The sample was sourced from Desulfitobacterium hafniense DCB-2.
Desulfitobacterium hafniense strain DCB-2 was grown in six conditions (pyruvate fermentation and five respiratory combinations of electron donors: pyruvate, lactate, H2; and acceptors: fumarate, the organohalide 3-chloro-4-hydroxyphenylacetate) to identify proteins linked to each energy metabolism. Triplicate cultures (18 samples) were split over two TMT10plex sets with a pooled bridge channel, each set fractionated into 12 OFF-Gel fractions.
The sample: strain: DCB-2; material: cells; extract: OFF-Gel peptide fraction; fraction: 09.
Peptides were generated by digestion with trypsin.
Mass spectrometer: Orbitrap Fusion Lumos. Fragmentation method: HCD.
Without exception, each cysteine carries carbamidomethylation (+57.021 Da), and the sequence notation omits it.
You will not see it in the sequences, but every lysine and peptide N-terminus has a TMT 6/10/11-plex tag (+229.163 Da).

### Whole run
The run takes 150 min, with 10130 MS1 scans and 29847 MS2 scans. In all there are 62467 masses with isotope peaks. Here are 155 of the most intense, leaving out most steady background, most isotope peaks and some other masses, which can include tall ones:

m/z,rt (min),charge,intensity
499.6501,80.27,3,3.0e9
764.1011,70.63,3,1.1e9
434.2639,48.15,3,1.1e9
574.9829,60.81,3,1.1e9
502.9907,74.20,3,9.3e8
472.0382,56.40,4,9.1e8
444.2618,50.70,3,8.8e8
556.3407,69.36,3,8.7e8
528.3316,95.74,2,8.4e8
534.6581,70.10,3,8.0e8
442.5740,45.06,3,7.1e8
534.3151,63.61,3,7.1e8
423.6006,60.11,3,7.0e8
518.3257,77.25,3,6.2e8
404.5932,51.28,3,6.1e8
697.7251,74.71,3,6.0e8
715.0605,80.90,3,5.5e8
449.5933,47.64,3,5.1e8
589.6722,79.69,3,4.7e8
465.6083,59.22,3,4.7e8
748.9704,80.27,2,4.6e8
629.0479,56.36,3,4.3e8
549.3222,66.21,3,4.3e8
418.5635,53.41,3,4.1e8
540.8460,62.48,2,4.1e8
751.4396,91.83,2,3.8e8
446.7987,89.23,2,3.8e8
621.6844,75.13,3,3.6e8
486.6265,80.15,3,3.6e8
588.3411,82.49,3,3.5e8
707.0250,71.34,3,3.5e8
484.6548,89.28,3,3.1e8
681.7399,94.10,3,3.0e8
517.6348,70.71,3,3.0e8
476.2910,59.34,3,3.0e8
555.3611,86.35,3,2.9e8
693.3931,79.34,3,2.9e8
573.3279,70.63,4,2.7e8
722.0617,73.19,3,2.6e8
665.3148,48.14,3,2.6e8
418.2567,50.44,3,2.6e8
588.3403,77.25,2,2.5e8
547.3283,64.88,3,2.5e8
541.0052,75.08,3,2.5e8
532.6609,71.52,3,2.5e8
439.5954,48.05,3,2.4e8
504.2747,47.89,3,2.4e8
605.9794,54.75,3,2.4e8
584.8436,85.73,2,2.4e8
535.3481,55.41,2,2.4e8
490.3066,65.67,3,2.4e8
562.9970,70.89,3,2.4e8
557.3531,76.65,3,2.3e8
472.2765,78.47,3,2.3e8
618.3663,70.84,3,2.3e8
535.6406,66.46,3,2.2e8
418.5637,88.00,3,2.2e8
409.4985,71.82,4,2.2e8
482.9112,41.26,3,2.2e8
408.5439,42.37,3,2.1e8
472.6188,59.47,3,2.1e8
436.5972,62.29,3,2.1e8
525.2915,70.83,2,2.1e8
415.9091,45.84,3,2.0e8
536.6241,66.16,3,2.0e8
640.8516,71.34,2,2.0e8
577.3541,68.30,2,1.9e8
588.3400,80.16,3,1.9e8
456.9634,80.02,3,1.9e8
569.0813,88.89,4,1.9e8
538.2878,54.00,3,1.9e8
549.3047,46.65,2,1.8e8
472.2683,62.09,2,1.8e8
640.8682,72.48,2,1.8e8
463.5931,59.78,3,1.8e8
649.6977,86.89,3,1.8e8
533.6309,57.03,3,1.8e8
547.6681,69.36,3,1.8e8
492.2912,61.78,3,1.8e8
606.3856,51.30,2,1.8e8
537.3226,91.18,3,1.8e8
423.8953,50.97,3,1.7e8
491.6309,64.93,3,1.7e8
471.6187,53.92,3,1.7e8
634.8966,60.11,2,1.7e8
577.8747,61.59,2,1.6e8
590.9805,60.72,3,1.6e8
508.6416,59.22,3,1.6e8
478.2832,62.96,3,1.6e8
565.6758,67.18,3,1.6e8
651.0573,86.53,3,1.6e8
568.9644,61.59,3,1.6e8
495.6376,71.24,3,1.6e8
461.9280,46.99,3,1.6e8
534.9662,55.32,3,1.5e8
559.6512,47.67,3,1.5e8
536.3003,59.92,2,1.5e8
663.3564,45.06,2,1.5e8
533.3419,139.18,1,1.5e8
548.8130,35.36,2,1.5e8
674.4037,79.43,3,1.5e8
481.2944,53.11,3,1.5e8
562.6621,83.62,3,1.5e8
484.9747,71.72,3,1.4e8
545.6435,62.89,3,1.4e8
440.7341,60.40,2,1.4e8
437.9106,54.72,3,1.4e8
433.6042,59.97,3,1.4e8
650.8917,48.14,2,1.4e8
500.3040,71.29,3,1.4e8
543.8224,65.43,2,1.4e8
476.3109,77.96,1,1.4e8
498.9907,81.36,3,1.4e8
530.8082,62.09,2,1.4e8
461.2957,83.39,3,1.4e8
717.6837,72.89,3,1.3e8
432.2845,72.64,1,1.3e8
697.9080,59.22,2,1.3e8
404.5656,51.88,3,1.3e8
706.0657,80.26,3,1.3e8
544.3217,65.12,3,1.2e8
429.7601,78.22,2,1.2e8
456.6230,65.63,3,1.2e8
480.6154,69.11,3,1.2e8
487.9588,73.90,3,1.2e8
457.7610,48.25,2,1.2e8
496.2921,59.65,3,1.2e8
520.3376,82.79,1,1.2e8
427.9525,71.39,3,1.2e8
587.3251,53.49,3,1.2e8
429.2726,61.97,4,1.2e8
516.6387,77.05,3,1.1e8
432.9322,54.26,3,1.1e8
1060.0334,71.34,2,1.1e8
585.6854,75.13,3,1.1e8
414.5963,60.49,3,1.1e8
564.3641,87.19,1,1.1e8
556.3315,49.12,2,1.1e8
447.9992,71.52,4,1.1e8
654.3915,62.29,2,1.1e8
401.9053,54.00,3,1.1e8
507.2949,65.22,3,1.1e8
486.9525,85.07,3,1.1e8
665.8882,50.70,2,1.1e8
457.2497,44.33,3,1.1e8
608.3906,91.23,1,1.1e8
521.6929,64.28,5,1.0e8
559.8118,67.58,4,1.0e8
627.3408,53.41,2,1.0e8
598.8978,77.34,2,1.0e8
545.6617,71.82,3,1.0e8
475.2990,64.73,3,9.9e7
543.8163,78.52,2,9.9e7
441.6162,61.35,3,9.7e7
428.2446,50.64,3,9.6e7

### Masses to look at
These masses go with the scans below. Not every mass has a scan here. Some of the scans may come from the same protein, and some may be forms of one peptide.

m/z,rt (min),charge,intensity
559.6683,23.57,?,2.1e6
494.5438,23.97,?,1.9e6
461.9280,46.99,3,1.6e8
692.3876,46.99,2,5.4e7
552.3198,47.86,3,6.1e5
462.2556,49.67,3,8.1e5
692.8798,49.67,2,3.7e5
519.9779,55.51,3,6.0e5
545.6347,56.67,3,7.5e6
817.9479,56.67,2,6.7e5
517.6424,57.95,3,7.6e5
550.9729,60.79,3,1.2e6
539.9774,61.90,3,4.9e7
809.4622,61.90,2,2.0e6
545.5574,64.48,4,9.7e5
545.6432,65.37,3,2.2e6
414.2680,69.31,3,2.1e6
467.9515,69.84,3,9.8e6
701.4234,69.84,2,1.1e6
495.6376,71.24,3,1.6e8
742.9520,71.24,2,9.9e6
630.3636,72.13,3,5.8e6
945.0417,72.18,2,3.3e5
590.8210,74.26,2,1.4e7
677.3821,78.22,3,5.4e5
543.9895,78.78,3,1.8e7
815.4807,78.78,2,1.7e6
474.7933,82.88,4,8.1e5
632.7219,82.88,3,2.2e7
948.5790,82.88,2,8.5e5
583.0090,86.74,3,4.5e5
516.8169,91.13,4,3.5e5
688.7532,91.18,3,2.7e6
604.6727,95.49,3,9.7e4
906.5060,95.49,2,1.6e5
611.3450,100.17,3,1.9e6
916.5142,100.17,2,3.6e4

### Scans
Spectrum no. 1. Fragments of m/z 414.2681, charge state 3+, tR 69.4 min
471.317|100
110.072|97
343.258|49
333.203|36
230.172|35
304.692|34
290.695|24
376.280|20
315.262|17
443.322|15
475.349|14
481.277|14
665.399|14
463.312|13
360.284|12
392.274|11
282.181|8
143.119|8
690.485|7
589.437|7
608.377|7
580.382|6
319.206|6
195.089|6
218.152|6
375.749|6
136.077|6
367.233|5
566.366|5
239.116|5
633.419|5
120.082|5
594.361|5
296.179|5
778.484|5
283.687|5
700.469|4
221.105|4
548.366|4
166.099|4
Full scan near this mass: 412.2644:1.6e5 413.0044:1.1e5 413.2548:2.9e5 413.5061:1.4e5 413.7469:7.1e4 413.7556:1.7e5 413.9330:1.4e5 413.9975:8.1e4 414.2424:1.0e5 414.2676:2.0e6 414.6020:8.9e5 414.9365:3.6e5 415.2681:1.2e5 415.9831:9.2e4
Potential peptides:
- HALNTVK	0.60
Explained peaks:
ion	m/z
y(1)	376.28
y(2)	475.35
b(1)	367.23
b(4)	665.40
b(4) 2+	333.20
imm H	110.07
whole tag	230.17

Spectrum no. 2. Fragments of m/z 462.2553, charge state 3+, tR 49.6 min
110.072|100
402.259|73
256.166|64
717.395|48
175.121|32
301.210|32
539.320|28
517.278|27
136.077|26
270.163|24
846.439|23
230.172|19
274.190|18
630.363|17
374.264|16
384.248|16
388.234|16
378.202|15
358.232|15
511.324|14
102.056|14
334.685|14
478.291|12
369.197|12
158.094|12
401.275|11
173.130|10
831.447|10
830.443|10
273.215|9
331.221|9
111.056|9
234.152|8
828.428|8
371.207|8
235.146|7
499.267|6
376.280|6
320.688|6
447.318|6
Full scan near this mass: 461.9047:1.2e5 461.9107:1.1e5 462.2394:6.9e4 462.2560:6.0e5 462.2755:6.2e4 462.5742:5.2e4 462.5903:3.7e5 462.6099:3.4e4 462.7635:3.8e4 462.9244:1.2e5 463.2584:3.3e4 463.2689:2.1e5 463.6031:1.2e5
Potential peptides:
- ATHQ(deam)SLENVR	0.99
Explained peaks:
ion	m/z
y(1)	175.12
y(2)	274.19
y(3)	388.23
y(4)	517.28
y(5)	630.36
y(6)	717.40
y(7)	846.44
b(1)	301.21
b(2)	402.26
b(3)	539.32
b(3) 2+	270.16
b(4) 2+	334.69
b(5) 2+	378.20
b(7) 2+	499.27
y(1)-NH3	158.09
y(3)-NH3	371.21
y(7)-H2O	828.43
b(2)-H2O	384.25
b(5)-H2O 2+	369.20
a(1)	273.22
a(2)	374.26
a(3)	511.32
imm E	102.06
imm H	110.07
whole tag	230.17

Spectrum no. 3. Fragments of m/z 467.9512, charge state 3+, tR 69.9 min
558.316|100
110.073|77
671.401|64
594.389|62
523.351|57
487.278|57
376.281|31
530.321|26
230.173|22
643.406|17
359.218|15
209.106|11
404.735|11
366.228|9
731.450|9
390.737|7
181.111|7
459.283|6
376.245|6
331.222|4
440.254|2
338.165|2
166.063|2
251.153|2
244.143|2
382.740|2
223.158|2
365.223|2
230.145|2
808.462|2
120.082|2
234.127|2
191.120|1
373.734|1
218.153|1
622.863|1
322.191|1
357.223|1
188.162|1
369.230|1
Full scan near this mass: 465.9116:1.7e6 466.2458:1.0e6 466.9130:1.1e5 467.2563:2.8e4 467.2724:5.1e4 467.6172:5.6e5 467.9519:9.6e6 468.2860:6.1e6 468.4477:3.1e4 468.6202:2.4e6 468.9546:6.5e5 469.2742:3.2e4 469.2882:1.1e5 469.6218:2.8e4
Potential peptides:
- EQALHAFK	0.99
Explained peaks:
ion	m/z
y(1)	376.28
y(2)	523.35
y(3)	594.39
y(4)	731.45
y(4) 2+	366.23
b(1)	359.22
b(2)	487.28
b(3)	558.32
b(4)	671.40
b(5)	808.46
b(5) 2+	404.74
b(6) 2+	440.25
a(1)	331.22
a(2)	459.28
a(3)	530.32
a(4)	643.41
internal HA-CO	181.11
internal HA	209.11
internal LH-CO	223.16
internal LH	251.15
internal ALH	322.19
imm H	110.07
imm F	120.08
whole tag	230.17

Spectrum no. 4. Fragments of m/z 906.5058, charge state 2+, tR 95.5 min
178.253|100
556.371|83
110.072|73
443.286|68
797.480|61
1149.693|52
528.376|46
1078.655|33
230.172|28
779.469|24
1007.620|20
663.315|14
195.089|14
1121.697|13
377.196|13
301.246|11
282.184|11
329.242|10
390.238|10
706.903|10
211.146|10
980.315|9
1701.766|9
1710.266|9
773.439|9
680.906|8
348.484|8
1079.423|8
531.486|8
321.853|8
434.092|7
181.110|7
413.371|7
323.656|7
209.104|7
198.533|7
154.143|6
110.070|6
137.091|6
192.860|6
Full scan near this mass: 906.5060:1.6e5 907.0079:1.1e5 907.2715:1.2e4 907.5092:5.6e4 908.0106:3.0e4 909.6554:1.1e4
Potential peptides:
- VNIPGSPLAAHGSLSY	0.90
Explained peaks:
ion	m/z
y(6)	663.32
b(1)	329.24
b(2)	443.29
b(3)	556.37
b(6)	797.48
b(8)	1007.62
b(9)	1078.66
b(10)	1149.69
b(6)-H2O	779.47
b(13)-H2O 2+	706.90
a(1)	301.25
a(3)	528.38
a(10)	1121.70
internal AH-CO	181.11
internal HG	195.09
internal AH	209.10
internal IP	211.15
internal PLA	282.18
imm H	110.07
whole tag	230.17

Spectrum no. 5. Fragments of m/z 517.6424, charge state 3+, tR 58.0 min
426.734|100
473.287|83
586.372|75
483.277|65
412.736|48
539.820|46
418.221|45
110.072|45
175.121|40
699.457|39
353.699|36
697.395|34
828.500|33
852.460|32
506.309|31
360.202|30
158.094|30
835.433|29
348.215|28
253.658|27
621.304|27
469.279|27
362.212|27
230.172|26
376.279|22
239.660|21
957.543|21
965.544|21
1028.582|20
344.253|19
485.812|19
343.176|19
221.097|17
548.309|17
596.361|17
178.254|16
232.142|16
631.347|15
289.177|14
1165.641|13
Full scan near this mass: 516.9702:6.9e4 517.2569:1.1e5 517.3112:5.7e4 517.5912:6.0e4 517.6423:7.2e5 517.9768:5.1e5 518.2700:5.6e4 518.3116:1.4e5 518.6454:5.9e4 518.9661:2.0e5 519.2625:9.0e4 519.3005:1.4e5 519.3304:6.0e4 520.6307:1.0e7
Potential peptides:
- RHAEEIILQGR	0.99
Explained peaks:
ion	m/z
y(1)	175.12
y(2)	232.14
y(3)	360.20
y(4)	473.29
y(5)	586.37
y(6)	699.46
y(7)	828.50
y(8)	957.54
y(9)	1028.58
y(10)	1165.64
b(4) 2+	362.21
b(5)	852.46
b(5) 2+	426.73
b(6)	965.54
b(6) 2+	483.28
b(7) 2+	539.82
b(8) 2+	596.36
y(1)-NH3	158.09
y(3)-NH3	343.18
b(2)-NH3	506.31
b(2)-NH3 2+	253.66
b(3)-NH3 2+	289.18
b(4)-NH3 2+	353.70
b(5)-NH3	835.43
b(5)-NH3 2+	418.22
imm H	110.07
whole tag	230.17

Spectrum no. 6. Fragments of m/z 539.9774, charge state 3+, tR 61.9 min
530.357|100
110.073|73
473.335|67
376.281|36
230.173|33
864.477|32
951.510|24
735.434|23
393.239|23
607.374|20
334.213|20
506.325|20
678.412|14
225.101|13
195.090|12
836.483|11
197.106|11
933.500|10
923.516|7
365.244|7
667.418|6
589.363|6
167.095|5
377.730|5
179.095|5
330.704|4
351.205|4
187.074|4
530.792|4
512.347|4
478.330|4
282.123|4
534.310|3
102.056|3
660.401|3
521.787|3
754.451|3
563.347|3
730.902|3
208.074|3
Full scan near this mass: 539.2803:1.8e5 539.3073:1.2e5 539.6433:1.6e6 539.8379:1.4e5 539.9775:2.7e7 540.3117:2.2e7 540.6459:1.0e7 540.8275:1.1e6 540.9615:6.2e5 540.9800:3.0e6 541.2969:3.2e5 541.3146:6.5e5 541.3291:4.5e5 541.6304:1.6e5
Potential peptides:
- YLTAGESHGPK	0.99
Explained peaks:
ion	m/z
y(1)	376.28
y(2)	473.34
y(3)	530.36
y(4)	667.42
y(4) 2+	334.21
y(5)	754.45
y(5) 2+	377.73
b(1)	393.24
b(2)	506.33
b(3)	607.37
b(4)	678.41
b(5)	735.43
b(6)	864.48
b(7)	951.51
y(3)-H2O	512.35
b(3)-H2O	589.36
b(4)-H2O	660.40
b(7)-H2O	933.50
a(1)	365.24
a(2)	478.33
a(6)	836.48
a(7)	923.52
internal HG-CO	167.10
internal GE	187.07
internal HG	195.09
internal SH-CO	197.11
internal SH	225.10
internal SHG	282.12
imm E	102.06
imm H	110.07
whole tag	230.17

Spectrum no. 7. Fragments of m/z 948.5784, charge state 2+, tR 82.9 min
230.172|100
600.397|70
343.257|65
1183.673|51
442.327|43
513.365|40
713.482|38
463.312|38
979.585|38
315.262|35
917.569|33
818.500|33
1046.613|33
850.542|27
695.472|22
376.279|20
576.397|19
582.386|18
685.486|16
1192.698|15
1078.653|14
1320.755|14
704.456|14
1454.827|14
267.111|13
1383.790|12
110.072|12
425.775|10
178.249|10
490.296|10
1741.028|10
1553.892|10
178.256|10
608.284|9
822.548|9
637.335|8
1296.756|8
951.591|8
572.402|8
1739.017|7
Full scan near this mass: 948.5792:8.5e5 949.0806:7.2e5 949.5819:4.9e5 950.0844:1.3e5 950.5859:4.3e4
Potential peptides:
- IVASIHEVNQISK	0.99
Explained peaks:
ion	m/z
y(1)	376.28
y(2)	463.31
y(3)	576.40
y(4)	704.46
y(5)	818.50
y(6)	917.57
y(7)	1046.61
y(8)	1183.67
y(9)	1296.76
y(10)	1383.79
y(11)	1454.83
y(12)	1553.89
b(1)	343.26
b(2)	442.33
b(3)	513.37
b(4)	600.40
b(5)	713.48
b(6)	850.54
b(6) 2+	425.78
b(7)	979.59
b(7) 2+	490.30
b(8)	1078.65
b(9)	1192.70
b(10)	1320.76
b(4)-H2O	582.39
b(5)-H2O	695.47
a(1)	315.26
a(4)	572.40
a(5)	685.49
a(6)	822.55
a(7)	951.59
internal HE	267.11
imm H	110.07
whole tag	230.17

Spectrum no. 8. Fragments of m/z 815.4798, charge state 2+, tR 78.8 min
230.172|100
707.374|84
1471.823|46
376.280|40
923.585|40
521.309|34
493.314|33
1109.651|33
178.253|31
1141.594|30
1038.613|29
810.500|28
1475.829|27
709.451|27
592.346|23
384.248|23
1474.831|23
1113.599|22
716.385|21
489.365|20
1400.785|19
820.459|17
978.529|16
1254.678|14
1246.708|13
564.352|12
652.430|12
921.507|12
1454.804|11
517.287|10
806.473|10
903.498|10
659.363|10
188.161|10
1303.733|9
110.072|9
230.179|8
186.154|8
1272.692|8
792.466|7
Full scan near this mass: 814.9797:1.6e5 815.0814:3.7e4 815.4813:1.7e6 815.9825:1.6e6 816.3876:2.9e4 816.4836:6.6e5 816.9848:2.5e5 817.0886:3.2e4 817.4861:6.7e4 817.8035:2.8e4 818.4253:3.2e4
Potential peptides:
- PGHADLTGYLK	0.99
Explained peaks:
ion	m/z
y(1)	376.28
y(2)	489.37
y(3)	652.43
y(4)	709.45
y(5)	810.50
y(6)	923.59
y(7)	1038.61
y(8)	1109.65
y(9)	1246.71
y(10)	1303.73
b(2)	384.25
b(3)	521.31
b(4)	592.35
b(5)	707.37
b(6)	820.46
b(7)	921.51
b(8)	978.53
b(9)	1141.59
b(10)	1254.68
b(7)-H2O	903.50
a(3)	493.31
a(4)	564.35
a(6)	792.47
a(9)	1113.60
p-H2O 2+	806.47
imm H	110.07
whole tag	230.17

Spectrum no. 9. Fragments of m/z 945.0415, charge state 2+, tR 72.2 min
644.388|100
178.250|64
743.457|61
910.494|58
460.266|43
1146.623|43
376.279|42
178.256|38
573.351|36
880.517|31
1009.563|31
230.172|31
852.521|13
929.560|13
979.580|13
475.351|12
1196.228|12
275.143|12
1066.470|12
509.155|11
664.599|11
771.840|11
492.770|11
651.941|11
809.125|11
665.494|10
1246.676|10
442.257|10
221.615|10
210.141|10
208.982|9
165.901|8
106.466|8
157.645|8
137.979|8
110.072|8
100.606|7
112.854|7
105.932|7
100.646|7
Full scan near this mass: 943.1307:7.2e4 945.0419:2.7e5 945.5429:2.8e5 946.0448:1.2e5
Potential peptides:
- ETIAVHVTCSSVK	0.99
Explained peaks:
ion	m/z
y(1)	376.28
y(2)	475.35
y(6)	910.49
y(7)	1009.56
y(8)	1146.62
b(2)	460.27
b(3)	573.35
b(4)	644.39
b(5)	743.46
b(6)	880.52
b(7)	979.58
b(2)-H2O	442.26
a(6)	852.52
imm H	110.07
whole tag	230.17

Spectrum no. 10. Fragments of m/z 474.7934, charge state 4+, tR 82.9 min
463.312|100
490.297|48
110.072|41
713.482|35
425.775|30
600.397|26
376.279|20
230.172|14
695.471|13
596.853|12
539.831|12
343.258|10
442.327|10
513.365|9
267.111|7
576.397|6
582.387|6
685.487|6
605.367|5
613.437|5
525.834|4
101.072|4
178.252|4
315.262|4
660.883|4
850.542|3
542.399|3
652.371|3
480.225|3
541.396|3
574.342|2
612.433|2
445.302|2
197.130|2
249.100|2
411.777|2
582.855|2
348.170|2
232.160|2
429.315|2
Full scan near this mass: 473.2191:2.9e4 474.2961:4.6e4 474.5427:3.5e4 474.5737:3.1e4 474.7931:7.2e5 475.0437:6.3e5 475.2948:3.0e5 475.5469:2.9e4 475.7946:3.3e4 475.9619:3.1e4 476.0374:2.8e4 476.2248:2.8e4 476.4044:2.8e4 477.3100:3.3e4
Same neutral mass as scan 7, at another charge and at about the same time. Recurring here: that scan's b(4), b(5), b(6), b(6) 2+, b(7) 2+, y(1), y(2) and y(3).
Potential peptides:
- IVASIHEVNQISK	0.99
Explained peaks:
ion	m/z
y(1)	376.28
y(2)	463.31
y(2) 2+	232.16
y(3)	576.40
b(1)	343.26
b(2)	442.33
b(3)	513.37
b(4)	600.40
b(5)	713.48
b(6)	850.54
b(6) 2+	425.78
b(7) 2+	490.30
b(8) 2+	539.83
b(9) 2+	596.85
b(10) 2+	660.88
y(2)-H2O	445.30
b(4)-H2O	582.39
b(5)-H2O	695.47
b(10)-NH3 2+	652.37
a(1)	315.26
a(5)	685.49
internal HE-H2O	249.10
internal HE	267.11
internal HEVN	480.23
imm Q	101.07
imm H	110.07
whole tag	230.17

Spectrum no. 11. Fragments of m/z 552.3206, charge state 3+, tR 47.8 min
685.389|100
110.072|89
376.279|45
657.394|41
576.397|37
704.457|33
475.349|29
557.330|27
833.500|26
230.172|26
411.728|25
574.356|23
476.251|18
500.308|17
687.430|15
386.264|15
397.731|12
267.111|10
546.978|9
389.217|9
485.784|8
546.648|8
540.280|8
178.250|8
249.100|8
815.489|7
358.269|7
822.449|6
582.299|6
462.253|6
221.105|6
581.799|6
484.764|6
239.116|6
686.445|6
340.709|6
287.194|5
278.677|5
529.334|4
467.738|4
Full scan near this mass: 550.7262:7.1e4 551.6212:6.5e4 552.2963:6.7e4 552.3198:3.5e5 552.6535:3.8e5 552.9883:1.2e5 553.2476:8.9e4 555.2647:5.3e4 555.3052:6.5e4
Potential peptides:
- GVNGQHEQTVK	0.99
Explained peaks:
ion	m/z
y(1)	376.28
y(2)	475.35
y(3)	576.40
y(4)	704.46
y(5)	833.50
y(6) 2+	485.78
b(1)	287.19
b(2)	386.26
b(3)	500.31
b(4)	557.33
b(5)	685.39
b(6)	822.45
b(6) 2+	411.73
b(7) 2+	476.25
b(8) 2+	540.28
y(4)-H2O	686.45
y(4)-NH3	687.43
y(5)-H2O	815.49
b(7)-NH3 2+	467.74
b(9)-H2O 2+	581.80
a(2)	358.27
a(4)	529.33
a(5)	657.39
p-NH3 3+	546.65
internal HE-CO	239.12
internal HE-H2O	249.10
internal HE	267.11
imm H	110.07
whole tag	230.17
p-NH3 3+ isotope	546.98
b(9)-H2O 2+ isotope	582.30

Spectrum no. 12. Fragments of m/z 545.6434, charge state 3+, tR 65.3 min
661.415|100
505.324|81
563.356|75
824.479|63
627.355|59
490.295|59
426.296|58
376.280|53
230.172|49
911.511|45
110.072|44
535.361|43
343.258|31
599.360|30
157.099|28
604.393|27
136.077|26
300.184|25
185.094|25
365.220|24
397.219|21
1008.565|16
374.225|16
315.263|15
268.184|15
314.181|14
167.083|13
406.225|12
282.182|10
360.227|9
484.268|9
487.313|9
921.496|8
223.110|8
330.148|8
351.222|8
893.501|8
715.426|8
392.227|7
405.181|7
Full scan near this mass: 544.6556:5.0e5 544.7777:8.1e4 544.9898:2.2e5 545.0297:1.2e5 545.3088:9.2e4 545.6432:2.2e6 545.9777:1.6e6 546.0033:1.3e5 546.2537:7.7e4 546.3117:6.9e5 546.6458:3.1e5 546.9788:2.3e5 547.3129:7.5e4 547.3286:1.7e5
Potential peptides:
- LM(ox)HPSYGVEK	0.99
Explained peaks:
ion	m/z
y(1)	376.28
y(2)	505.32
y(3)	604.39
y(4)	661.42
y(5)	824.48
y(6)	911.51
y(7)	1008.57
b(1)	343.26
b(2)	490.30
b(3)	627.36
b(3) 2+	314.18
b(5) 2+	406.23
y(2)-H2O	487.31
y(6)-H2O	893.50
b(2)-CH4SO	426.30
b(3)-CH4SO	563.36
b(5)-H2O 2+	397.22
a(1)	315.26
a(3)	599.36
internal GV	157.10
internal PS-H2O	167.08
internal PS	185.09
internal PSYG	405.18
imm H	110.07
imm Y	136.08
whole tag	230.17

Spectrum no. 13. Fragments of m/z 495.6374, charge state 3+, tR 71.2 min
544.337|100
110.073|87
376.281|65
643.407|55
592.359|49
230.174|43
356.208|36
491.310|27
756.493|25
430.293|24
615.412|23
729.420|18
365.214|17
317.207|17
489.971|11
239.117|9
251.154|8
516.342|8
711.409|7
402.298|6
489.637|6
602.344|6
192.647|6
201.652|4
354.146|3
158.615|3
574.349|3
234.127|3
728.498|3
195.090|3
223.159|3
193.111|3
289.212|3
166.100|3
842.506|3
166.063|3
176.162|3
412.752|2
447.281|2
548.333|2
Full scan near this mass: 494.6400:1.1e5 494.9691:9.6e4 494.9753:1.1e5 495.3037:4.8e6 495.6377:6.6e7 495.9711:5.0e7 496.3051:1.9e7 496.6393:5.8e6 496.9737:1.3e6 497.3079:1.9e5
Potential peptides:
- SINVLHTDK	0.99
Explained peaks:
ion	m/z
y(1)	376.28
y(2)	491.31
y(3)	592.36
y(4)	729.42
y(4) 2+	365.21
y(5)	842.51
b(1)	317.21
b(2)	430.29
b(3)	544.34
b(4)	643.41
b(5)	756.49
b(6) 2+	447.28
y(3)-H2O	574.35
y(4)-H2O	711.41
y(4)-H2O 2+	356.21
y(5)-H2O 2+	412.75
a(1)	289.21
a(2)	402.30
a(3)	516.34
a(4)	615.41
a(5)	728.50
p-H2O 3+	489.64
internal LH-CO	223.16
internal HT	239.12
internal LH	251.15
internal HTD	354.15
imm H	110.07
whole tag	230.17

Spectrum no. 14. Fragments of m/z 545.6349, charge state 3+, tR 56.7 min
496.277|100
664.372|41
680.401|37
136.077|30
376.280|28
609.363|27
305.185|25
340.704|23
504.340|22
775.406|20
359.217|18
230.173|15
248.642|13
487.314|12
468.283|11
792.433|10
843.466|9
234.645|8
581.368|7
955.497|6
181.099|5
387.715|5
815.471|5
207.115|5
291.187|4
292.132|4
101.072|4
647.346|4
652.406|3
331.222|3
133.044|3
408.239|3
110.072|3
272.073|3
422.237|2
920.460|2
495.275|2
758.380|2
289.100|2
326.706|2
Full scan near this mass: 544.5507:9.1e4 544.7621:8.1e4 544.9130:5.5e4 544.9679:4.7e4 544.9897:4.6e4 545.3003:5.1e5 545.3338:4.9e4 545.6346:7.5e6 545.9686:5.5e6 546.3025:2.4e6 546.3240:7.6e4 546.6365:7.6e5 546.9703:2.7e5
Potential peptides:
- EHLAYQCQK	0.99
Explained peaks:
ion	m/z
y(1)	376.28
y(2)	504.34
y(3)	664.37
y(4)	792.43
y(5)	955.50
b(1)	359.22
b(2)	496.28
b(2) 2+	248.64
b(3)	609.36
b(3) 2+	305.19
b(4)	680.40
b(4) 2+	340.70
b(5)	843.47
b(5) 2+	422.24
y(2)-NH3	487.31
y(3)-NH3	647.35
y(4)-NH3	775.41
a(1)	331.22
a(2)	468.28
a(3)	581.37
a(4)	652.41
a(5)	815.47
internal QC	289.10
internal YQ	292.13
imm Q	101.07
imm H	110.07
imm C(cam)	133.04
imm Y	136.08
whole tag	230.17

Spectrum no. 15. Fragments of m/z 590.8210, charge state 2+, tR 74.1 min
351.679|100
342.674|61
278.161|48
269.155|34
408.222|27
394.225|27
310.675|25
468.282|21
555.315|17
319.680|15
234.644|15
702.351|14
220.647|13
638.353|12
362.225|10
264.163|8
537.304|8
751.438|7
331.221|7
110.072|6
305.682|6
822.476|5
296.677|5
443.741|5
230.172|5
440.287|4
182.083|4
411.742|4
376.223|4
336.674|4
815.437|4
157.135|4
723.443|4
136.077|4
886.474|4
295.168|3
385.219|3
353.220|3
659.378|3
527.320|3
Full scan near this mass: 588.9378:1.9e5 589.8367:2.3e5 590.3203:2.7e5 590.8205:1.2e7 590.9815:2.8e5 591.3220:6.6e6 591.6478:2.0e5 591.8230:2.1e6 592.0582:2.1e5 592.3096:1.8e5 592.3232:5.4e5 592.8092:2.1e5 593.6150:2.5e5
Potential peptides:
- THSM(ox)LALY	0.99
Explained peaks:
ion	m/z
y(1)	182.08
y(2)	295.17
b(1)	331.22
b(2)	468.28
b(3)	555.32
b(4)	702.35
b(4) 2+	351.68
b(5)	815.44
b(5) 2+	408.22
b(6)	886.47
b(6) 2+	443.74
b(3)-H2O	537.30
b(4)-CH4SO	638.35
b(4)-H2O 2+	342.67
b(5)-CH4SO	751.44
b(6)-CH4SO	822.48
a(2)	440.29
a(3)	527.32
imm H	110.07
imm Y	136.08
whole tag	230.17

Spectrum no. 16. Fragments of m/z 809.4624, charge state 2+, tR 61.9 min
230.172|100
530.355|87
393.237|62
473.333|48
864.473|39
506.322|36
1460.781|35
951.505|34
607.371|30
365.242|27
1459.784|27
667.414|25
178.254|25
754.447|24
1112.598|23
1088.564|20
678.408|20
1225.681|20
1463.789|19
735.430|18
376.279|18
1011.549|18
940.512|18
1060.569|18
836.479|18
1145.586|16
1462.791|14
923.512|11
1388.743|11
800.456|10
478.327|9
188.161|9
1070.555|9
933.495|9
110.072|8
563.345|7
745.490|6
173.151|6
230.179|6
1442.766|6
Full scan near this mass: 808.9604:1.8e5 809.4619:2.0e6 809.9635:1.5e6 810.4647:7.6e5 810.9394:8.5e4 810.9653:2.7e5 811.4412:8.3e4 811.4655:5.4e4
The same neutral mass as scan 6, at another charge and at about the same time. Shared peaks include scan 6's b(5), b(6), b(7), y(1), y(2), y(3), y(4) and y(5).
Potential peptides:
- YLTAGESHGPK	0.99
Explained peaks:
ion	m/z
y(1)	376.28
y(2)	473.33
y(3)	530.36
y(4)	667.41
y(5)	754.45
y(7)	940.51
y(8)	1011.55
y(9)	1112.60
y(10)	1225.68
b(1)	393.24
b(2)	506.32
b(3)	607.37
b(4)	678.41
b(5)	735.43
b(6)	864.47
b(7)	951.51
b(8)	1088.56
b(9)	1145.59
b(7)-H2O	933.50
b(8)-H2O	1070.56
a(1)	365.24
a(2)	478.33
a(6)	836.48
a(7)	923.51
a(8)	1060.57
p-H2O 2+	800.46
imm H	110.07
whole tag	230.17

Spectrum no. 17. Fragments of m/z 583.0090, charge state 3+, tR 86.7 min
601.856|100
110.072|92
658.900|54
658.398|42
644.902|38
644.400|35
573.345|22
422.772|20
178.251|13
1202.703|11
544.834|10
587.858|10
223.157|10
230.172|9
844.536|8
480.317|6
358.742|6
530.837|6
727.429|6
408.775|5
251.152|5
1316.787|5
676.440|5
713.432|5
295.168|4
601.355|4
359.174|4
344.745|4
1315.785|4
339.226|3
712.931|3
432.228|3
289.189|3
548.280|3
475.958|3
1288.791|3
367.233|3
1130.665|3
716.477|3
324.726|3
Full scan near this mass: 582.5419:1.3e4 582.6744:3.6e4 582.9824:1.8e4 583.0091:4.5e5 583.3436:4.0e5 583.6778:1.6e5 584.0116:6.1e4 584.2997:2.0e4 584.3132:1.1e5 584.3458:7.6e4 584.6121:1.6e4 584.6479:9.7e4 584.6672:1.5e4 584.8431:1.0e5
Potential peptides:
- KEQPFGGIHIY	0.99
Explained peaks:
ion	m/z
y(2)	295.17
y(3)	432.23
b(2)	716.48
b(2) 2+	358.74
b(3)	844.54
b(3) 2+	422.77
b(5) 2+	544.83
b(6) 2+	573.35
b(7)	1202.70
b(7) 2+	601.86
b(8)	1315.79
b(8) 2+	658.40
internal IH-CO	223.16
internal IH	251.15
internal PFGG	359.17
imm H	110.07
whole tag	230.17
b(8) 2+ isotope	658.90
b(8) isotope	1316.79

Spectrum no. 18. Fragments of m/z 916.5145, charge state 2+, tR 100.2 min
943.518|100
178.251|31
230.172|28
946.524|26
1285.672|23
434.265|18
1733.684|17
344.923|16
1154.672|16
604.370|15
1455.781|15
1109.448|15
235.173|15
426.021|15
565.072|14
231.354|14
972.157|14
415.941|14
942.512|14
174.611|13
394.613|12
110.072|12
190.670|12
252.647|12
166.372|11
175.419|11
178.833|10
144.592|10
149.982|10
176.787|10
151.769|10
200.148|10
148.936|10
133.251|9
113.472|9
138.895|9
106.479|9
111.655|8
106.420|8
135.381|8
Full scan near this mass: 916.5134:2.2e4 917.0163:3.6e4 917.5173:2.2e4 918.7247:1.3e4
Potential peptides:
- FGLGAVDGVHGFLGTR	0.90
Explained peaks:
ion	m/z
y(9)	943.52
y(13)	1285.67
y(15)	1455.78
b(2)	434.27
b(4)	604.37
b(8)	946.52
imm H	110.07
whole tag	230.17

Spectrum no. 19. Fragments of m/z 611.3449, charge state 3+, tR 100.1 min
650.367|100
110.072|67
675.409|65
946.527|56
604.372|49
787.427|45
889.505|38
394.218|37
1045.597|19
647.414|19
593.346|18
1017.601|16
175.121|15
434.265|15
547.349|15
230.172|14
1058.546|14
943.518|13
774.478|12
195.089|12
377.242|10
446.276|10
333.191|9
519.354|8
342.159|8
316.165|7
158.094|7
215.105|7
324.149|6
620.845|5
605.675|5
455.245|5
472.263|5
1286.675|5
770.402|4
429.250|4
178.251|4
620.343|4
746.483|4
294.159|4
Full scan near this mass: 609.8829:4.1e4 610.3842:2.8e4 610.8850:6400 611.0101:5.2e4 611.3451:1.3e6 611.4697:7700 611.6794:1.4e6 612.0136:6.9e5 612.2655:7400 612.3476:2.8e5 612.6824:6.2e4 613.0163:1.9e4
Same neutral mass as scan 18, in a different charge state and at about the same time. Recurring here: that scan's b(2), b(4), b(8) and y(9).
Potential peptides:
- FGLGAVDGVHGFLGTR	0.99
Explained peaks:
ion	m/z
y(1)	175.12
y(3)	333.19
y(4)	446.28
y(5)	593.35
y(6)	650.37
y(7)	787.43
y(7) 2+	394.22
y(9)	943.52
y(9) 2+	472.26
y(10)	1058.55
b(1)	377.24
b(2)	434.27
b(3)	547.35
b(4)	604.37
b(5)	675.41
b(6)	774.48
b(7)	889.51
b(8)	946.53
b(9)	1045.60
b(11) 2+	620.34
y(1)-NH3	158.09
y(3)-NH3	316.17
y(4)-NH3	429.25
y(7)-NH3	770.40
a(3)	519.35
a(5)	647.41
a(6)	746.48
a(9)	1017.60
internal HG	195.09
internal VD	215.11
internal GVH	294.16
internal HGF	342.16
internal HGFL	455.25
imm H	110.07
whole tag	230.17
b(11) 2+ isotope	620.85

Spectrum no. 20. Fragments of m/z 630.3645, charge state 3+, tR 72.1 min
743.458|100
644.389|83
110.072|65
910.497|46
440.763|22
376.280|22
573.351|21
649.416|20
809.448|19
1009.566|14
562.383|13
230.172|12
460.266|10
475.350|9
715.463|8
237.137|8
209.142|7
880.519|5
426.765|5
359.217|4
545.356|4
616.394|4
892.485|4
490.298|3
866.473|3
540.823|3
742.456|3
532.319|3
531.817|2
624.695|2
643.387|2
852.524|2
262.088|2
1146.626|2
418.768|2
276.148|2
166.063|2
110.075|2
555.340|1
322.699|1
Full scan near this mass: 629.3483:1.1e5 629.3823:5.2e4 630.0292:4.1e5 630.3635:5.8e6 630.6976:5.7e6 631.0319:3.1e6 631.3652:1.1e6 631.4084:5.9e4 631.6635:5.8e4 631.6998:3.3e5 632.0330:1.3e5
Same neutral mass as scan 9, at another charge and at about the same time. The peaks in common include that scan's b(4), b(5), b(6), y(1), y(2), y(6), y(7) and y(8).
Potential peptides:
- ETIAVHVTCSSVK	0.99
Explained peaks:
ion	m/z
y(1)	376.28
y(2)	475.35
y(3)	562.38
y(4)	649.42
y(5)	809.45
y(6)	910.50
y(7)	1009.57
y(8)	1146.63
b(1)	359.22
b(2)	460.27
b(3)	573.35
b(4)	644.39
b(5)	743.46
b(6)	880.52
b(6) 2+	440.76
b(7) 2+	490.30
b(8) 2+	540.82
y(6)-H2O	892.49
b(3)-H2O	555.34
b(8)-H2O 2+	531.82
a(3)	545.36
a(4)	616.39
a(5)	715.46
a(6)	852.52
p-NH3 3+	624.70
internal VH-CO	209.14
internal VH	237.14
internal TC	262.09
imm H	110.07
whole tag	230.17
b(8)-H2O 2+ isotope	532.32

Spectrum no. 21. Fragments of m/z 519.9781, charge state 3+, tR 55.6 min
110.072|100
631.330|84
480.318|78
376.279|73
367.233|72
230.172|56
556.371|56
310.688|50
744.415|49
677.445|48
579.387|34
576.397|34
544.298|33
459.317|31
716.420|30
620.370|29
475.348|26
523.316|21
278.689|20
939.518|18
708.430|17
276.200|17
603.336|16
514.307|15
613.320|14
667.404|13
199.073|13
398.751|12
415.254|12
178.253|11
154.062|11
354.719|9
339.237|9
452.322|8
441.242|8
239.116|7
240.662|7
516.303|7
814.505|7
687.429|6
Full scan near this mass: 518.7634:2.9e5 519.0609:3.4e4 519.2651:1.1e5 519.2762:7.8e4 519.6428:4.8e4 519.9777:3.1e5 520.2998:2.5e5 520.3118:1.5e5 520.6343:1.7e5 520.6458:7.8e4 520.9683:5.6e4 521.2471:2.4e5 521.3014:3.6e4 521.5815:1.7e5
Potential peptides:
- GQQ(deam)SIHTTVK	0.95
Explained peaks:
ion	m/z
y(1)	376.28
y(2)	475.35
y(3)	576.40
y(4)	677.45
y(5)	814.51
b(2)	415.25
b(3)	544.30
b(4)	631.33
b(5)	744.42
b(6) 2+	441.24
y(5)-H2O 2+	398.75
b(4)-H2O	613.32
a(3)	516.30
a(4)	603.34
a(5)	716.42
internal HT	239.12
imm H	110.07
whole tag	230.17

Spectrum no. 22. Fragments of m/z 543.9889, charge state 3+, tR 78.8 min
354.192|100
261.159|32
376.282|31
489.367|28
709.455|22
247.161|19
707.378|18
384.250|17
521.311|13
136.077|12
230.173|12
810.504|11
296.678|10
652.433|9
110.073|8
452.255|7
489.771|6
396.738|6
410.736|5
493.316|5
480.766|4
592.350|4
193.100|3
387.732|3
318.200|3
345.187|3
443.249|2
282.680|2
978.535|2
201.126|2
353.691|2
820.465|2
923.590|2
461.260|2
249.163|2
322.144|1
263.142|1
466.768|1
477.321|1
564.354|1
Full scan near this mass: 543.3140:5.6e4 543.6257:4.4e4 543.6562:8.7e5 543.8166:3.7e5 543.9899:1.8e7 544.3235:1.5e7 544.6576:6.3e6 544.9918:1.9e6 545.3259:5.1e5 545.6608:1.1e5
The same neutral mass as scan 8, at another charge and at about the same time. The peaks in common include that scan's b(6), b(8), y(1), y(2), y(3), y(4), y(5) and y(6).
Potential peptides:
- PGHADLTGYLK	0.99
Explained peaks:
ion	m/z
y(1)	376.28
y(2)	489.37
y(3)	652.43
y(4)	709.46
y(5)	810.50
y(6)	923.59
b(2)	384.25
b(3)	521.31
b(3) 2+	261.16
b(4)	592.35
b(4) 2+	296.68
b(5)	707.38
b(5) 2+	354.19
b(6)	820.47
b(6) 2+	410.74
b(7) 2+	461.26
b(8)	978.54
b(8) 2+	489.77
b(5)-H2O 2+	345.19
b(7)-H2O 2+	452.26
b(8)-H2O 2+	480.77
a(3)	493.32
a(4)	564.35
internal TGY	322.14
imm H	110.07
imm Y	136.08
whole tag	230.17

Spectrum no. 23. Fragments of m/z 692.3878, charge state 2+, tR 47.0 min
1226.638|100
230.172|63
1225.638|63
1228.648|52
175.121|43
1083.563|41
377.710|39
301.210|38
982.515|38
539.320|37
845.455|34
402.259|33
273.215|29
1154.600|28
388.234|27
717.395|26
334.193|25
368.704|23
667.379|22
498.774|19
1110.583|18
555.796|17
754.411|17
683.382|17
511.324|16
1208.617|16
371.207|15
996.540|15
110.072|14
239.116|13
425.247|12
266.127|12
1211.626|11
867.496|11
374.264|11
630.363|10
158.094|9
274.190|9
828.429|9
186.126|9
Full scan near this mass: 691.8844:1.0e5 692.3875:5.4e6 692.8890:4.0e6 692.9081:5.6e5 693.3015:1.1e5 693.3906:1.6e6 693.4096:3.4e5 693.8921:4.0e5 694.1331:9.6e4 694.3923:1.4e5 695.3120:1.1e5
Compared with scan 2, this peptide measures about 0.98 Da lighter. Recurring here: scan 2's b(1), b(2), b(3), y(1), y(2), y(3), y(5) and y(6). Moved by the same mass, divided by the ion's charge: that scan's b(5) 2+ to 377.71, b(7) 2+ to 498.77, y(7) to 845.46.
Potential peptides:
- ATHQSLENVR	0.99
Explained peaks:
ion	m/z
y(1)	175.12
y(2)	274.19
y(3)	388.23
y(5)	630.36
y(6)	717.40
y(7)	845.46
y(8)	982.52
y(9)	1083.56
b(1)	301.21
b(2)	402.26
b(3)	539.32
b(4)	667.38
b(5)	754.41
b(5) 2+	377.71
b(6)	867.50
b(7)	996.54
b(7) 2+	498.77
b(8)	1110.58
b(8) 2+	555.80
y(1)-NH3	158.09
y(3)-NH3	371.21
y(7)-NH3	828.43
b(5)-H2O 2+	368.70
b(6)-H2O 2+	425.25
a(1)	273.22
a(2)	374.26
a(3)	511.32
p-H2O 2+	683.38
internal TH	239.12
internal HQ	266.13
imm H	110.07
whole tag	230.17

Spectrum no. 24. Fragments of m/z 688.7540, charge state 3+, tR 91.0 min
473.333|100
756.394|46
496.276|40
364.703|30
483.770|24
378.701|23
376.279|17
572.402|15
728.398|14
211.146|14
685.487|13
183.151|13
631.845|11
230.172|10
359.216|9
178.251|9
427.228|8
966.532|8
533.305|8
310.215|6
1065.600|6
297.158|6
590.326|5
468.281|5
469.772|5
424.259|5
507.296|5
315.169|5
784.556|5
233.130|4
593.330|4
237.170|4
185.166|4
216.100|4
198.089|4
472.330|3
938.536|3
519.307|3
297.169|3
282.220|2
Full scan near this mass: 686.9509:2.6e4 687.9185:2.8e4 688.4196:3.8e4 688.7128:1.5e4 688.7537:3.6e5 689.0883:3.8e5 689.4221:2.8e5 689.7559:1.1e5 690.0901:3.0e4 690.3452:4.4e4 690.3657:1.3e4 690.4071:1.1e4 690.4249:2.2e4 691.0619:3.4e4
Potential peptides:
- EHPYPLVNTVIVPK	0.99
Explained peaks:
ion	m/z
y(1)	376.28
y(2)	473.33
y(2) 2+	237.17
y(3)	572.40
y(4)	685.49
y(5)	784.56
b(1)	359.22
b(2)	496.28
b(3)	593.33
b(3) 2+	297.17
b(4)	756.39
b(4) 2+	378.70
b(5) 2+	427.23
b(6)	966.53
b(6) 2+	483.77
b(7)	1065.60
b(7) 2+	533.31
b(8) 2+	590.33
b(9)-H2O 2+	631.85
a(2)	468.28
a(4)	728.40
a(6)	938.54
internal PL-CO	183.15
internal NT-H2O	198.09
internal PL	211.15
internal NT	216.10
internal VNT-H2O	297.16
internal PLV	310.22
internal VNT	315.17
internal PLVN	424.26
whole tag	230.17

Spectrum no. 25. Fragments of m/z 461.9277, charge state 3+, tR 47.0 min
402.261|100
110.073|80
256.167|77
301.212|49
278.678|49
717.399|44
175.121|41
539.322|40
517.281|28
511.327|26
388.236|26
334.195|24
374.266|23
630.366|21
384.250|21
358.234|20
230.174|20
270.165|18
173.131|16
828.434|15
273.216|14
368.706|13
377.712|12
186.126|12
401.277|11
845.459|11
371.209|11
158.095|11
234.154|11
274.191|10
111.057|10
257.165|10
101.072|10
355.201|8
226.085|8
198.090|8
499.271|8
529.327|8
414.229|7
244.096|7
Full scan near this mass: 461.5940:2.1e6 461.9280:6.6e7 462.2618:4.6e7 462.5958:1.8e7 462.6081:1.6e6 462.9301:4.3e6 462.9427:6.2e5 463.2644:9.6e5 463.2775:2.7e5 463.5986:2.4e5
Same neutral mass as scan 23, at another charge and at about the same time. The peaks in common include that scan's b(3), b(5) 2+, y(1), y(2), y(3), y(5), y(6) and y(7).
Potential peptides:
- ATHQSLENVR	0.99
Explained peaks:
ion	m/z
y(1)	175.12
y(2)	274.19
y(3)	388.24
y(4)	517.28
y(5)	630.37
y(6)	717.40
y(7)	845.46
b(1)	301.21
b(2)	402.26
b(3)	539.32
b(3) 2+	270.17
b(4) 2+	334.20
b(5) 2+	377.71
y(1)-NH3	158.10
y(2)-NH3	257.17
y(3)-NH3	371.21
y(4)-H2O	499.27
y(7)-NH3	828.43
y(7)-H2O 2+	414.23
b(2)-H2O	384.25
b(5)-H2O 2+	368.71
a(1)	273.22
a(2)	374.27
a(3)	511.33
internal EN-H2O	226.09
internal EN	244.10
imm Q	101.07
imm H	110.07
whole tag	230.17

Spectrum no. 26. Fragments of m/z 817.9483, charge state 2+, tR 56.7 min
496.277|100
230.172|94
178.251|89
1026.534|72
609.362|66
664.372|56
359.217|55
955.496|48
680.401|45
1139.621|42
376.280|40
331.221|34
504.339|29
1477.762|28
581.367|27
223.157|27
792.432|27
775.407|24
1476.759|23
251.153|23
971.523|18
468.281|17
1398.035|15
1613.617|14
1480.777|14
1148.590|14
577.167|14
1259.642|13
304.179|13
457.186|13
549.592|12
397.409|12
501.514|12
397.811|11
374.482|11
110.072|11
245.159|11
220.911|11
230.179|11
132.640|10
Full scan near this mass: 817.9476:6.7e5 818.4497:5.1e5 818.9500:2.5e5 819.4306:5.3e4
The same neutral mass as scan 14, in a different charge state and at about the same time. Recurring here: that scan's b(2), b(3), b(4), y(1), y(2), y(3), y(4) and y(5).
Potential peptides:
- EHLAYQCQK	0.99
Explained peaks:
ion	m/z
y(1)	376.28
y(2)	504.34
y(3)	664.37
y(4)	792.43
y(5)	955.50
y(6)	1026.53
y(7)	1139.62
b(1)	359.22
b(2)	496.28
b(3)	609.36
b(4)	680.40
b(6)	971.52
y(4)-NH3	775.41
a(1)	331.22
a(2)	468.28
a(3)	581.37
internal HL-CO	223.16
internal HL	251.15
imm H	110.07
whole tag	230.17

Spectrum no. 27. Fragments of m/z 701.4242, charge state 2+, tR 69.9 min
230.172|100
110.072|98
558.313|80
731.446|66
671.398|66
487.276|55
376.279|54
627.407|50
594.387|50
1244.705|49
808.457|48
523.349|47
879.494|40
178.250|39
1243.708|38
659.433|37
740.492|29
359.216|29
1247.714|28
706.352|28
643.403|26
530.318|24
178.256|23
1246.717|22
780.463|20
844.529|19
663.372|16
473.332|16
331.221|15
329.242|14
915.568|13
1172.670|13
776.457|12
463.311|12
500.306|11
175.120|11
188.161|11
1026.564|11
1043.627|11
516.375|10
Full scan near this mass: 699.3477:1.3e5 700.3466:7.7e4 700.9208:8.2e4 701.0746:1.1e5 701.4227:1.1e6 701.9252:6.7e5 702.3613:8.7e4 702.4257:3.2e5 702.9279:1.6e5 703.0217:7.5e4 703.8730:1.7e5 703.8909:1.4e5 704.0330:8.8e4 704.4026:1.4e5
The same neutral mass as scan 3, at another charge and at about the same time. Recurring here: that scan's b(2), b(3), b(4), b(5), y(1), y(2), y(3) and y(4).
Potential peptides:
- EQALHAFK	0.99
Explained peaks:
ion	m/z
y(1)	376.28
y(2)	523.35
y(3)	594.39
y(4)	731.45
y(5)	844.53
y(6)	915.57
y(7)	1043.63
b(1)	359.22
b(2)	487.28
b(3)	558.31
b(4)	671.40
b(5)	808.46
b(6)	879.49
b(7)	1026.56
a(1)	331.22
a(3)	530.32
a(4)	643.40
a(5)	780.46
imm H	110.07
whole tag	230.17

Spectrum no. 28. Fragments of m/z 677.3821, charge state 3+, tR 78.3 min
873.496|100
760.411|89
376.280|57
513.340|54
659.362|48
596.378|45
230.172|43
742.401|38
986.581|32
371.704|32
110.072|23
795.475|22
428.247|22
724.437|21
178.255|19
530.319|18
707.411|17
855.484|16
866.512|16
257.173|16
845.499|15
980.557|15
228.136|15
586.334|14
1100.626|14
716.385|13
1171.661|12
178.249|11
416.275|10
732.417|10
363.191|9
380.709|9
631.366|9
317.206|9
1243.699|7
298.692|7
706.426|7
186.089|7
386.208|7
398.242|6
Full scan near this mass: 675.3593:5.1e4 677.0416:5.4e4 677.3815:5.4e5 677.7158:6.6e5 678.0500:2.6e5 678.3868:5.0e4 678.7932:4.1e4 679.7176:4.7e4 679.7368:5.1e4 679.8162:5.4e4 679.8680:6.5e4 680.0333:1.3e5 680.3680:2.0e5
Potential peptides:
- SVNETLLNAAQM(ox)HK	0.99
Explained peaks:
ion	m/z
y(1)	376.28
y(2)	513.34
y(2) 2+	257.17
b(1)	317.21
b(2)	416.28
b(3)	530.32
b(4)	659.36
b(5)	760.41
b(6)	873.50
b(7)	986.58
b(8)	1100.63
b(9)	1171.66
y(3)-CH4SO	596.38
y(4)-CH4SO	724.44
y(4)-NH3 2+	386.21
y(5)-CH4SO	795.48
y(6)-CH4SO	866.51
y(7)-CH4SO	980.56
b(5)-H2O	742.40
b(6)-H2O	855.48
a(4)	631.37
a(5)	732.42
a(6)	845.50
internal NA	186.09
internal LN	228.14
imm H	110.07
whole tag	230.17

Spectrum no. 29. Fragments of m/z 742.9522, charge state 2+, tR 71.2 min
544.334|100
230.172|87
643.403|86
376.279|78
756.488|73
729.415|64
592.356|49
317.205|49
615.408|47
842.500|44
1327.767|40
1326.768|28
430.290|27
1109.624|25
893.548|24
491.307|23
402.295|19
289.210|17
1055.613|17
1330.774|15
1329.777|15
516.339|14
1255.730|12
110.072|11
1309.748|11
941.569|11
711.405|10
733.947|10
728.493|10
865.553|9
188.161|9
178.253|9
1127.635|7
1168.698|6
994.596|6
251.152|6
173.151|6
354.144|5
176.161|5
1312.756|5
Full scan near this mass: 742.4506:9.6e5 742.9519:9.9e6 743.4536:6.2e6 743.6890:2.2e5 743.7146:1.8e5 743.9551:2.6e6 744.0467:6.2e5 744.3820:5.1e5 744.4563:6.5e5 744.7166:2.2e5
Same neutral mass as scan 13, at another charge and at about the same time. The peaks in common include scan 13's b(3), b(4), b(5), y(1), y(2), y(3), y(4) and y(5).
Potential peptides:
- SINVLHTDK	0.99
Explained peaks:
ion	m/z
y(1)	376.28
y(2)	491.31
y(3)	592.36
y(4)	729.42
y(5)	842.50
y(6)	941.57
y(7)	1055.61
y(8)	1168.70
b(1)	317.21
b(2)	430.29
b(3)	544.33
b(4)	643.40
b(5)	756.49
b(6)	893.55
b(7)	994.60
b(8)	1109.62
y(4)-H2O	711.41
a(1)	289.21
a(2)	402.30
a(3)	516.34
a(4)	615.41
a(5)	728.49
a(6)	865.55
p-H2O 2+	733.95
internal LH	251.15
internal HTD	354.14
imm H	110.07
whole tag	230.17

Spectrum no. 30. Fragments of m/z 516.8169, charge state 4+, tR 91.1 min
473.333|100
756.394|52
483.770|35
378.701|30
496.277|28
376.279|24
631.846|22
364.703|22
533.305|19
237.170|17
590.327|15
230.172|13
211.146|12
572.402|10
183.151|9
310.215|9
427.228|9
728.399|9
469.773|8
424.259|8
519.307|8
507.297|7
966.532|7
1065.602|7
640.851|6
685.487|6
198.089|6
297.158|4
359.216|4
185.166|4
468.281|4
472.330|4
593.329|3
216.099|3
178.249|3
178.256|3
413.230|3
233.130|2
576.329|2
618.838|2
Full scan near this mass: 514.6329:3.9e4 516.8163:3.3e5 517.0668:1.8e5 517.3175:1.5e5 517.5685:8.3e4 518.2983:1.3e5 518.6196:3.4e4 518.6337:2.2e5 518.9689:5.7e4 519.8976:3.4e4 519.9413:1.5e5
The same neutral mass as scan 24, in a different charge state and at about the same time. Shared peaks include scan 24's b(7), b(7) 2+, b(8) 2+, y(1), y(2), y(2) 2+, y(3) and y(4).
Potential peptides:
- EHPYPLVNTVIVPK	0.99
Explained peaks:
ion	m/z
y(1)	376.28
y(2)	473.33
y(2) 2+	237.17
y(3)	572.40
y(4)	685.49
b(1)	359.22
b(2)	496.28
b(3)	593.33
b(4)	756.39
b(4) 2+	378.70
b(5) 2+	427.23
b(6)	966.53
b(6) 2+	483.77
b(7)	1065.60
b(7) 2+	533.31
b(8) 2+	590.33
b(9) 2+	640.85
b(9)-H2O 2+	631.85
a(2)	468.28
a(4)	728.40
internal PL-CO	183.15
internal NT-H2O	198.09
internal PL	211.15
internal NT	216.10
internal PLV	310.22
internal PLVN	424.26
whole tag	230.17

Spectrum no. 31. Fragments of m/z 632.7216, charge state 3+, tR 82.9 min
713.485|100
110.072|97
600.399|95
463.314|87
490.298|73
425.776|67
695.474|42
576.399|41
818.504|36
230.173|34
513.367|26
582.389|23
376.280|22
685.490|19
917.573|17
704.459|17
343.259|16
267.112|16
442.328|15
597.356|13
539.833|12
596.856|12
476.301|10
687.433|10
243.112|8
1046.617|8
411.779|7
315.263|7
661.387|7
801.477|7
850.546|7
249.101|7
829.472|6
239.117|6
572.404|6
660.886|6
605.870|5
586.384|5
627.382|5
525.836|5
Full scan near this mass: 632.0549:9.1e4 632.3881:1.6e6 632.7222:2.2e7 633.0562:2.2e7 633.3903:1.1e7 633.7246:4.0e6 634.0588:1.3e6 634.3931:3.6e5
Same neutral mass as scan 7, in a different charge state and at about the same time. Recurring here: scan 7's b(7) 2+, y(1), y(2), y(3), y(4), y(5), y(6) and y(7).
Potential peptides:
- IVASIHEVNQISK	0.99
Explained peaks:
ion	m/z
y(1)	376.28
y(2)	463.31
y(3)	576.40
y(4)	704.46
y(5)	818.50
y(6)	917.57
y(7)	1046.62
b(1)	343.26
b(2)	442.33
b(3)	513.37
b(4)	600.40
b(5)	713.49
b(6)	850.55
b(6) 2+	425.78
b(7) 2+	490.30
b(8) 2+	539.83
b(9) 2+	596.86
b(10) 2+	660.89
y(4)-NH3	687.43
y(5)-NH3	801.48
b(4)-H2O	582.39
b(5)-H2O	695.47
a(1)	315.26
a(4)	572.40
a(5)	685.49
internal HE-CO	239.12
internal NQ	243.11
internal HE-H2O	249.10
internal HE	267.11
imm H	110.07
whole tag	230.17
b(9) 2+ isotope	597.36
b(10) 2+ isotope	661.39

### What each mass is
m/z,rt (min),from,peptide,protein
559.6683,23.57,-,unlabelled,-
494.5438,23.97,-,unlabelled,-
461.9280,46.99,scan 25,ATHQSLENVR,Endoribonuclease L-PSP (B8G261)
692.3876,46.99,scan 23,ATHQSLENVR,Endoribonuclease L-PSP (B8G261)
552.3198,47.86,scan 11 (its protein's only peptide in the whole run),GVNGQHEQTVK,3D domain protein (B8FY34) (rests on one peptide)
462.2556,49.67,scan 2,ATHQ(deam)SLENVR,Endoribonuclease L-PSP (B8G261)
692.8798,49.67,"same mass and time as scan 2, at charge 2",ATHQ(deam)SLENVR,Endoribonuclease L-PSP (B8G261)
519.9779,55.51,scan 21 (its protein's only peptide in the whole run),GQQ(deam)SIHTTVK,Methyl-accepting chemotaxis sensory transducer with Cache sensor (B8FY43) (rests on one peptide)
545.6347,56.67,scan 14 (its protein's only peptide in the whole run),EHLAYQCQK,DNA-directed DNA polymerase (B8FY14) (rests on one peptide)
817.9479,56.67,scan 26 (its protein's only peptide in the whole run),EHLAYQCQK,DNA-directed DNA polymerase (B8FY14) (rests on one peptide)
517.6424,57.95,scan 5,RHAEEIILQGR,Pseudouridine synthase (B8FPJ7)
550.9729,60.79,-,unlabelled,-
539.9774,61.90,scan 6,YLTAGESHGPK,aroC
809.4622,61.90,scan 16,YLTAGESHGPK,aroC
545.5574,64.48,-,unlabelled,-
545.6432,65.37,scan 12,LM(ox)HPSYGVEK,Pseudouridine synthase (B8FPJ7)
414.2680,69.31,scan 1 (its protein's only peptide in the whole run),HALNTVK (uncertain),"Tyr recombinase domain-containing protein (Q24ZB9), if the peptide is right (rests on one peptide)"
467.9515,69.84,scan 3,EQALHAFK,DEAD/DEAH box helicase domain protein (B8FPB9)
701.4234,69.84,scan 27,EQALHAFK,DEAD/DEAH box helicase domain protein (B8FPB9)
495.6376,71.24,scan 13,SINVLHTDK,Endoribonuclease L-PSP (B8G261)
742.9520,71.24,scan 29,SINVLHTDK,Endoribonuclease L-PSP (B8G261)
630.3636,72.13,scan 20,ETIAVHVTCSSVK,D-lactate dehydrogenase (cytochrome) (B8G1J4)
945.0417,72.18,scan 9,ETIAVHVTCSSVK,D-lactate dehydrogenase (cytochrome) (B8G1J4)
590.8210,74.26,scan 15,THSM(ox)LALY,Swt1-like HEPN domain-containing protein (B8FV58)
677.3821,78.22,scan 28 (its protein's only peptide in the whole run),SVNETLLNAAQM(ox)HK,Nitrite and sulphite reductase 4Fe-4S region (B8FZY6) (rests on one peptide)
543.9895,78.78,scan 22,PGHADLTGYLK,aroC
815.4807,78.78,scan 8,PGHADLTGYLK,aroC
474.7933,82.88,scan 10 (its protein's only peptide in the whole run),IVASIHEVNQISK,Methyl-accepting chemotaxis sensory transducer with Cache sensor (B8FY43) (rests on one peptide)
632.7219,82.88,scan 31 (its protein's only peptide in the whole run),IVASIHEVNQISK,Methyl-accepting chemotaxis sensory transducer with Cache sensor (B8FY43) (rests on one peptide)
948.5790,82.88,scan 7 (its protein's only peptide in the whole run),IVASIHEVNQISK,Methyl-accepting chemotaxis sensory transducer with Cache sensor (B8FY43) (rests on one peptide)
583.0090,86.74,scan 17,KEQPFGGIHIY,Swt1-like HEPN domain-containing protein (B8FV58)
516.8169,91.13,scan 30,EHPYPLVNTVIVPK,DEAD/DEAH box helicase domain protein (B8FPB9)
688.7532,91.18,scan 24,EHPYPLVNTVIVPK,DEAD/DEAH box helicase domain protein (B8FPB9)
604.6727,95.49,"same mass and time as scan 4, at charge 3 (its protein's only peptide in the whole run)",VNIPGSPLAAHGSLSY,Radical SAM domain protein (B8FR51) (rests on one peptide)
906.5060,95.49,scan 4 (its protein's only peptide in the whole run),VNIPGSPLAAHGSLSY,Radical SAM domain protein (B8FR51) (rests on one peptide)
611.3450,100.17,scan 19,FGLGAVDGVHGFLGTR,D-lactate dehydrogenase (cytochrome) (B8G1J4)
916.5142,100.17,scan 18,FGLGAVDGVHGFLGTR,D-lactate dehydrogenase (cytochrome) (B8G1J4)

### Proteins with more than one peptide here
- Scans 2, 13, 23, 25 and 29: 2 peptides of Endoribonuclease L-PSP (Dhaf_1323, B8G261). These scans cover residues 2-10 and 50-59 of its 126 residues.
- Scans 3, 24, 27 and 30: 2 peptides of DEAD/DEAH box helicase domain protein (Dhaf_1595, B8FPB9). These scans cover residues 288-295 and 376-389 of its 428 residues.
- Scans 5 and 12: 2 peptides of Pseudouridine synthase (Dhaf_3411, B8FPJ7). These scans cover residues 29-39 and 135-144 of its 255 residues.
- Scans 6, 8, 16 and 22: 2 peptides of Chorismate synthase (aroC, B8FQ92). These scans cover residues 3-13 and 106-116 of its 382 residues.
- Scans 7, 10, 21 and 31: 2 peptides of Methyl-accepting chemotaxis sensory transducer with Cache sensor (Dhaf_0079, B8FY43). These scans cover residues 369-378 and 530-542 of its 588 residues.
- Scans 9, 18, 19 and 20: 2 peptides of D-lactate dehydrogenase (cytochrome) (Dhaf_3228, B8G1J4). These scans cover residues 682-697 and 873-885 of its 978 residues.
- Scans 15 and 17: 2 peptides of Swt1-like HEPN domain-containing protein (Dhaf_0639, B8FV58). These scans cover residues 269-276 and 727-737 of its 1137 residues.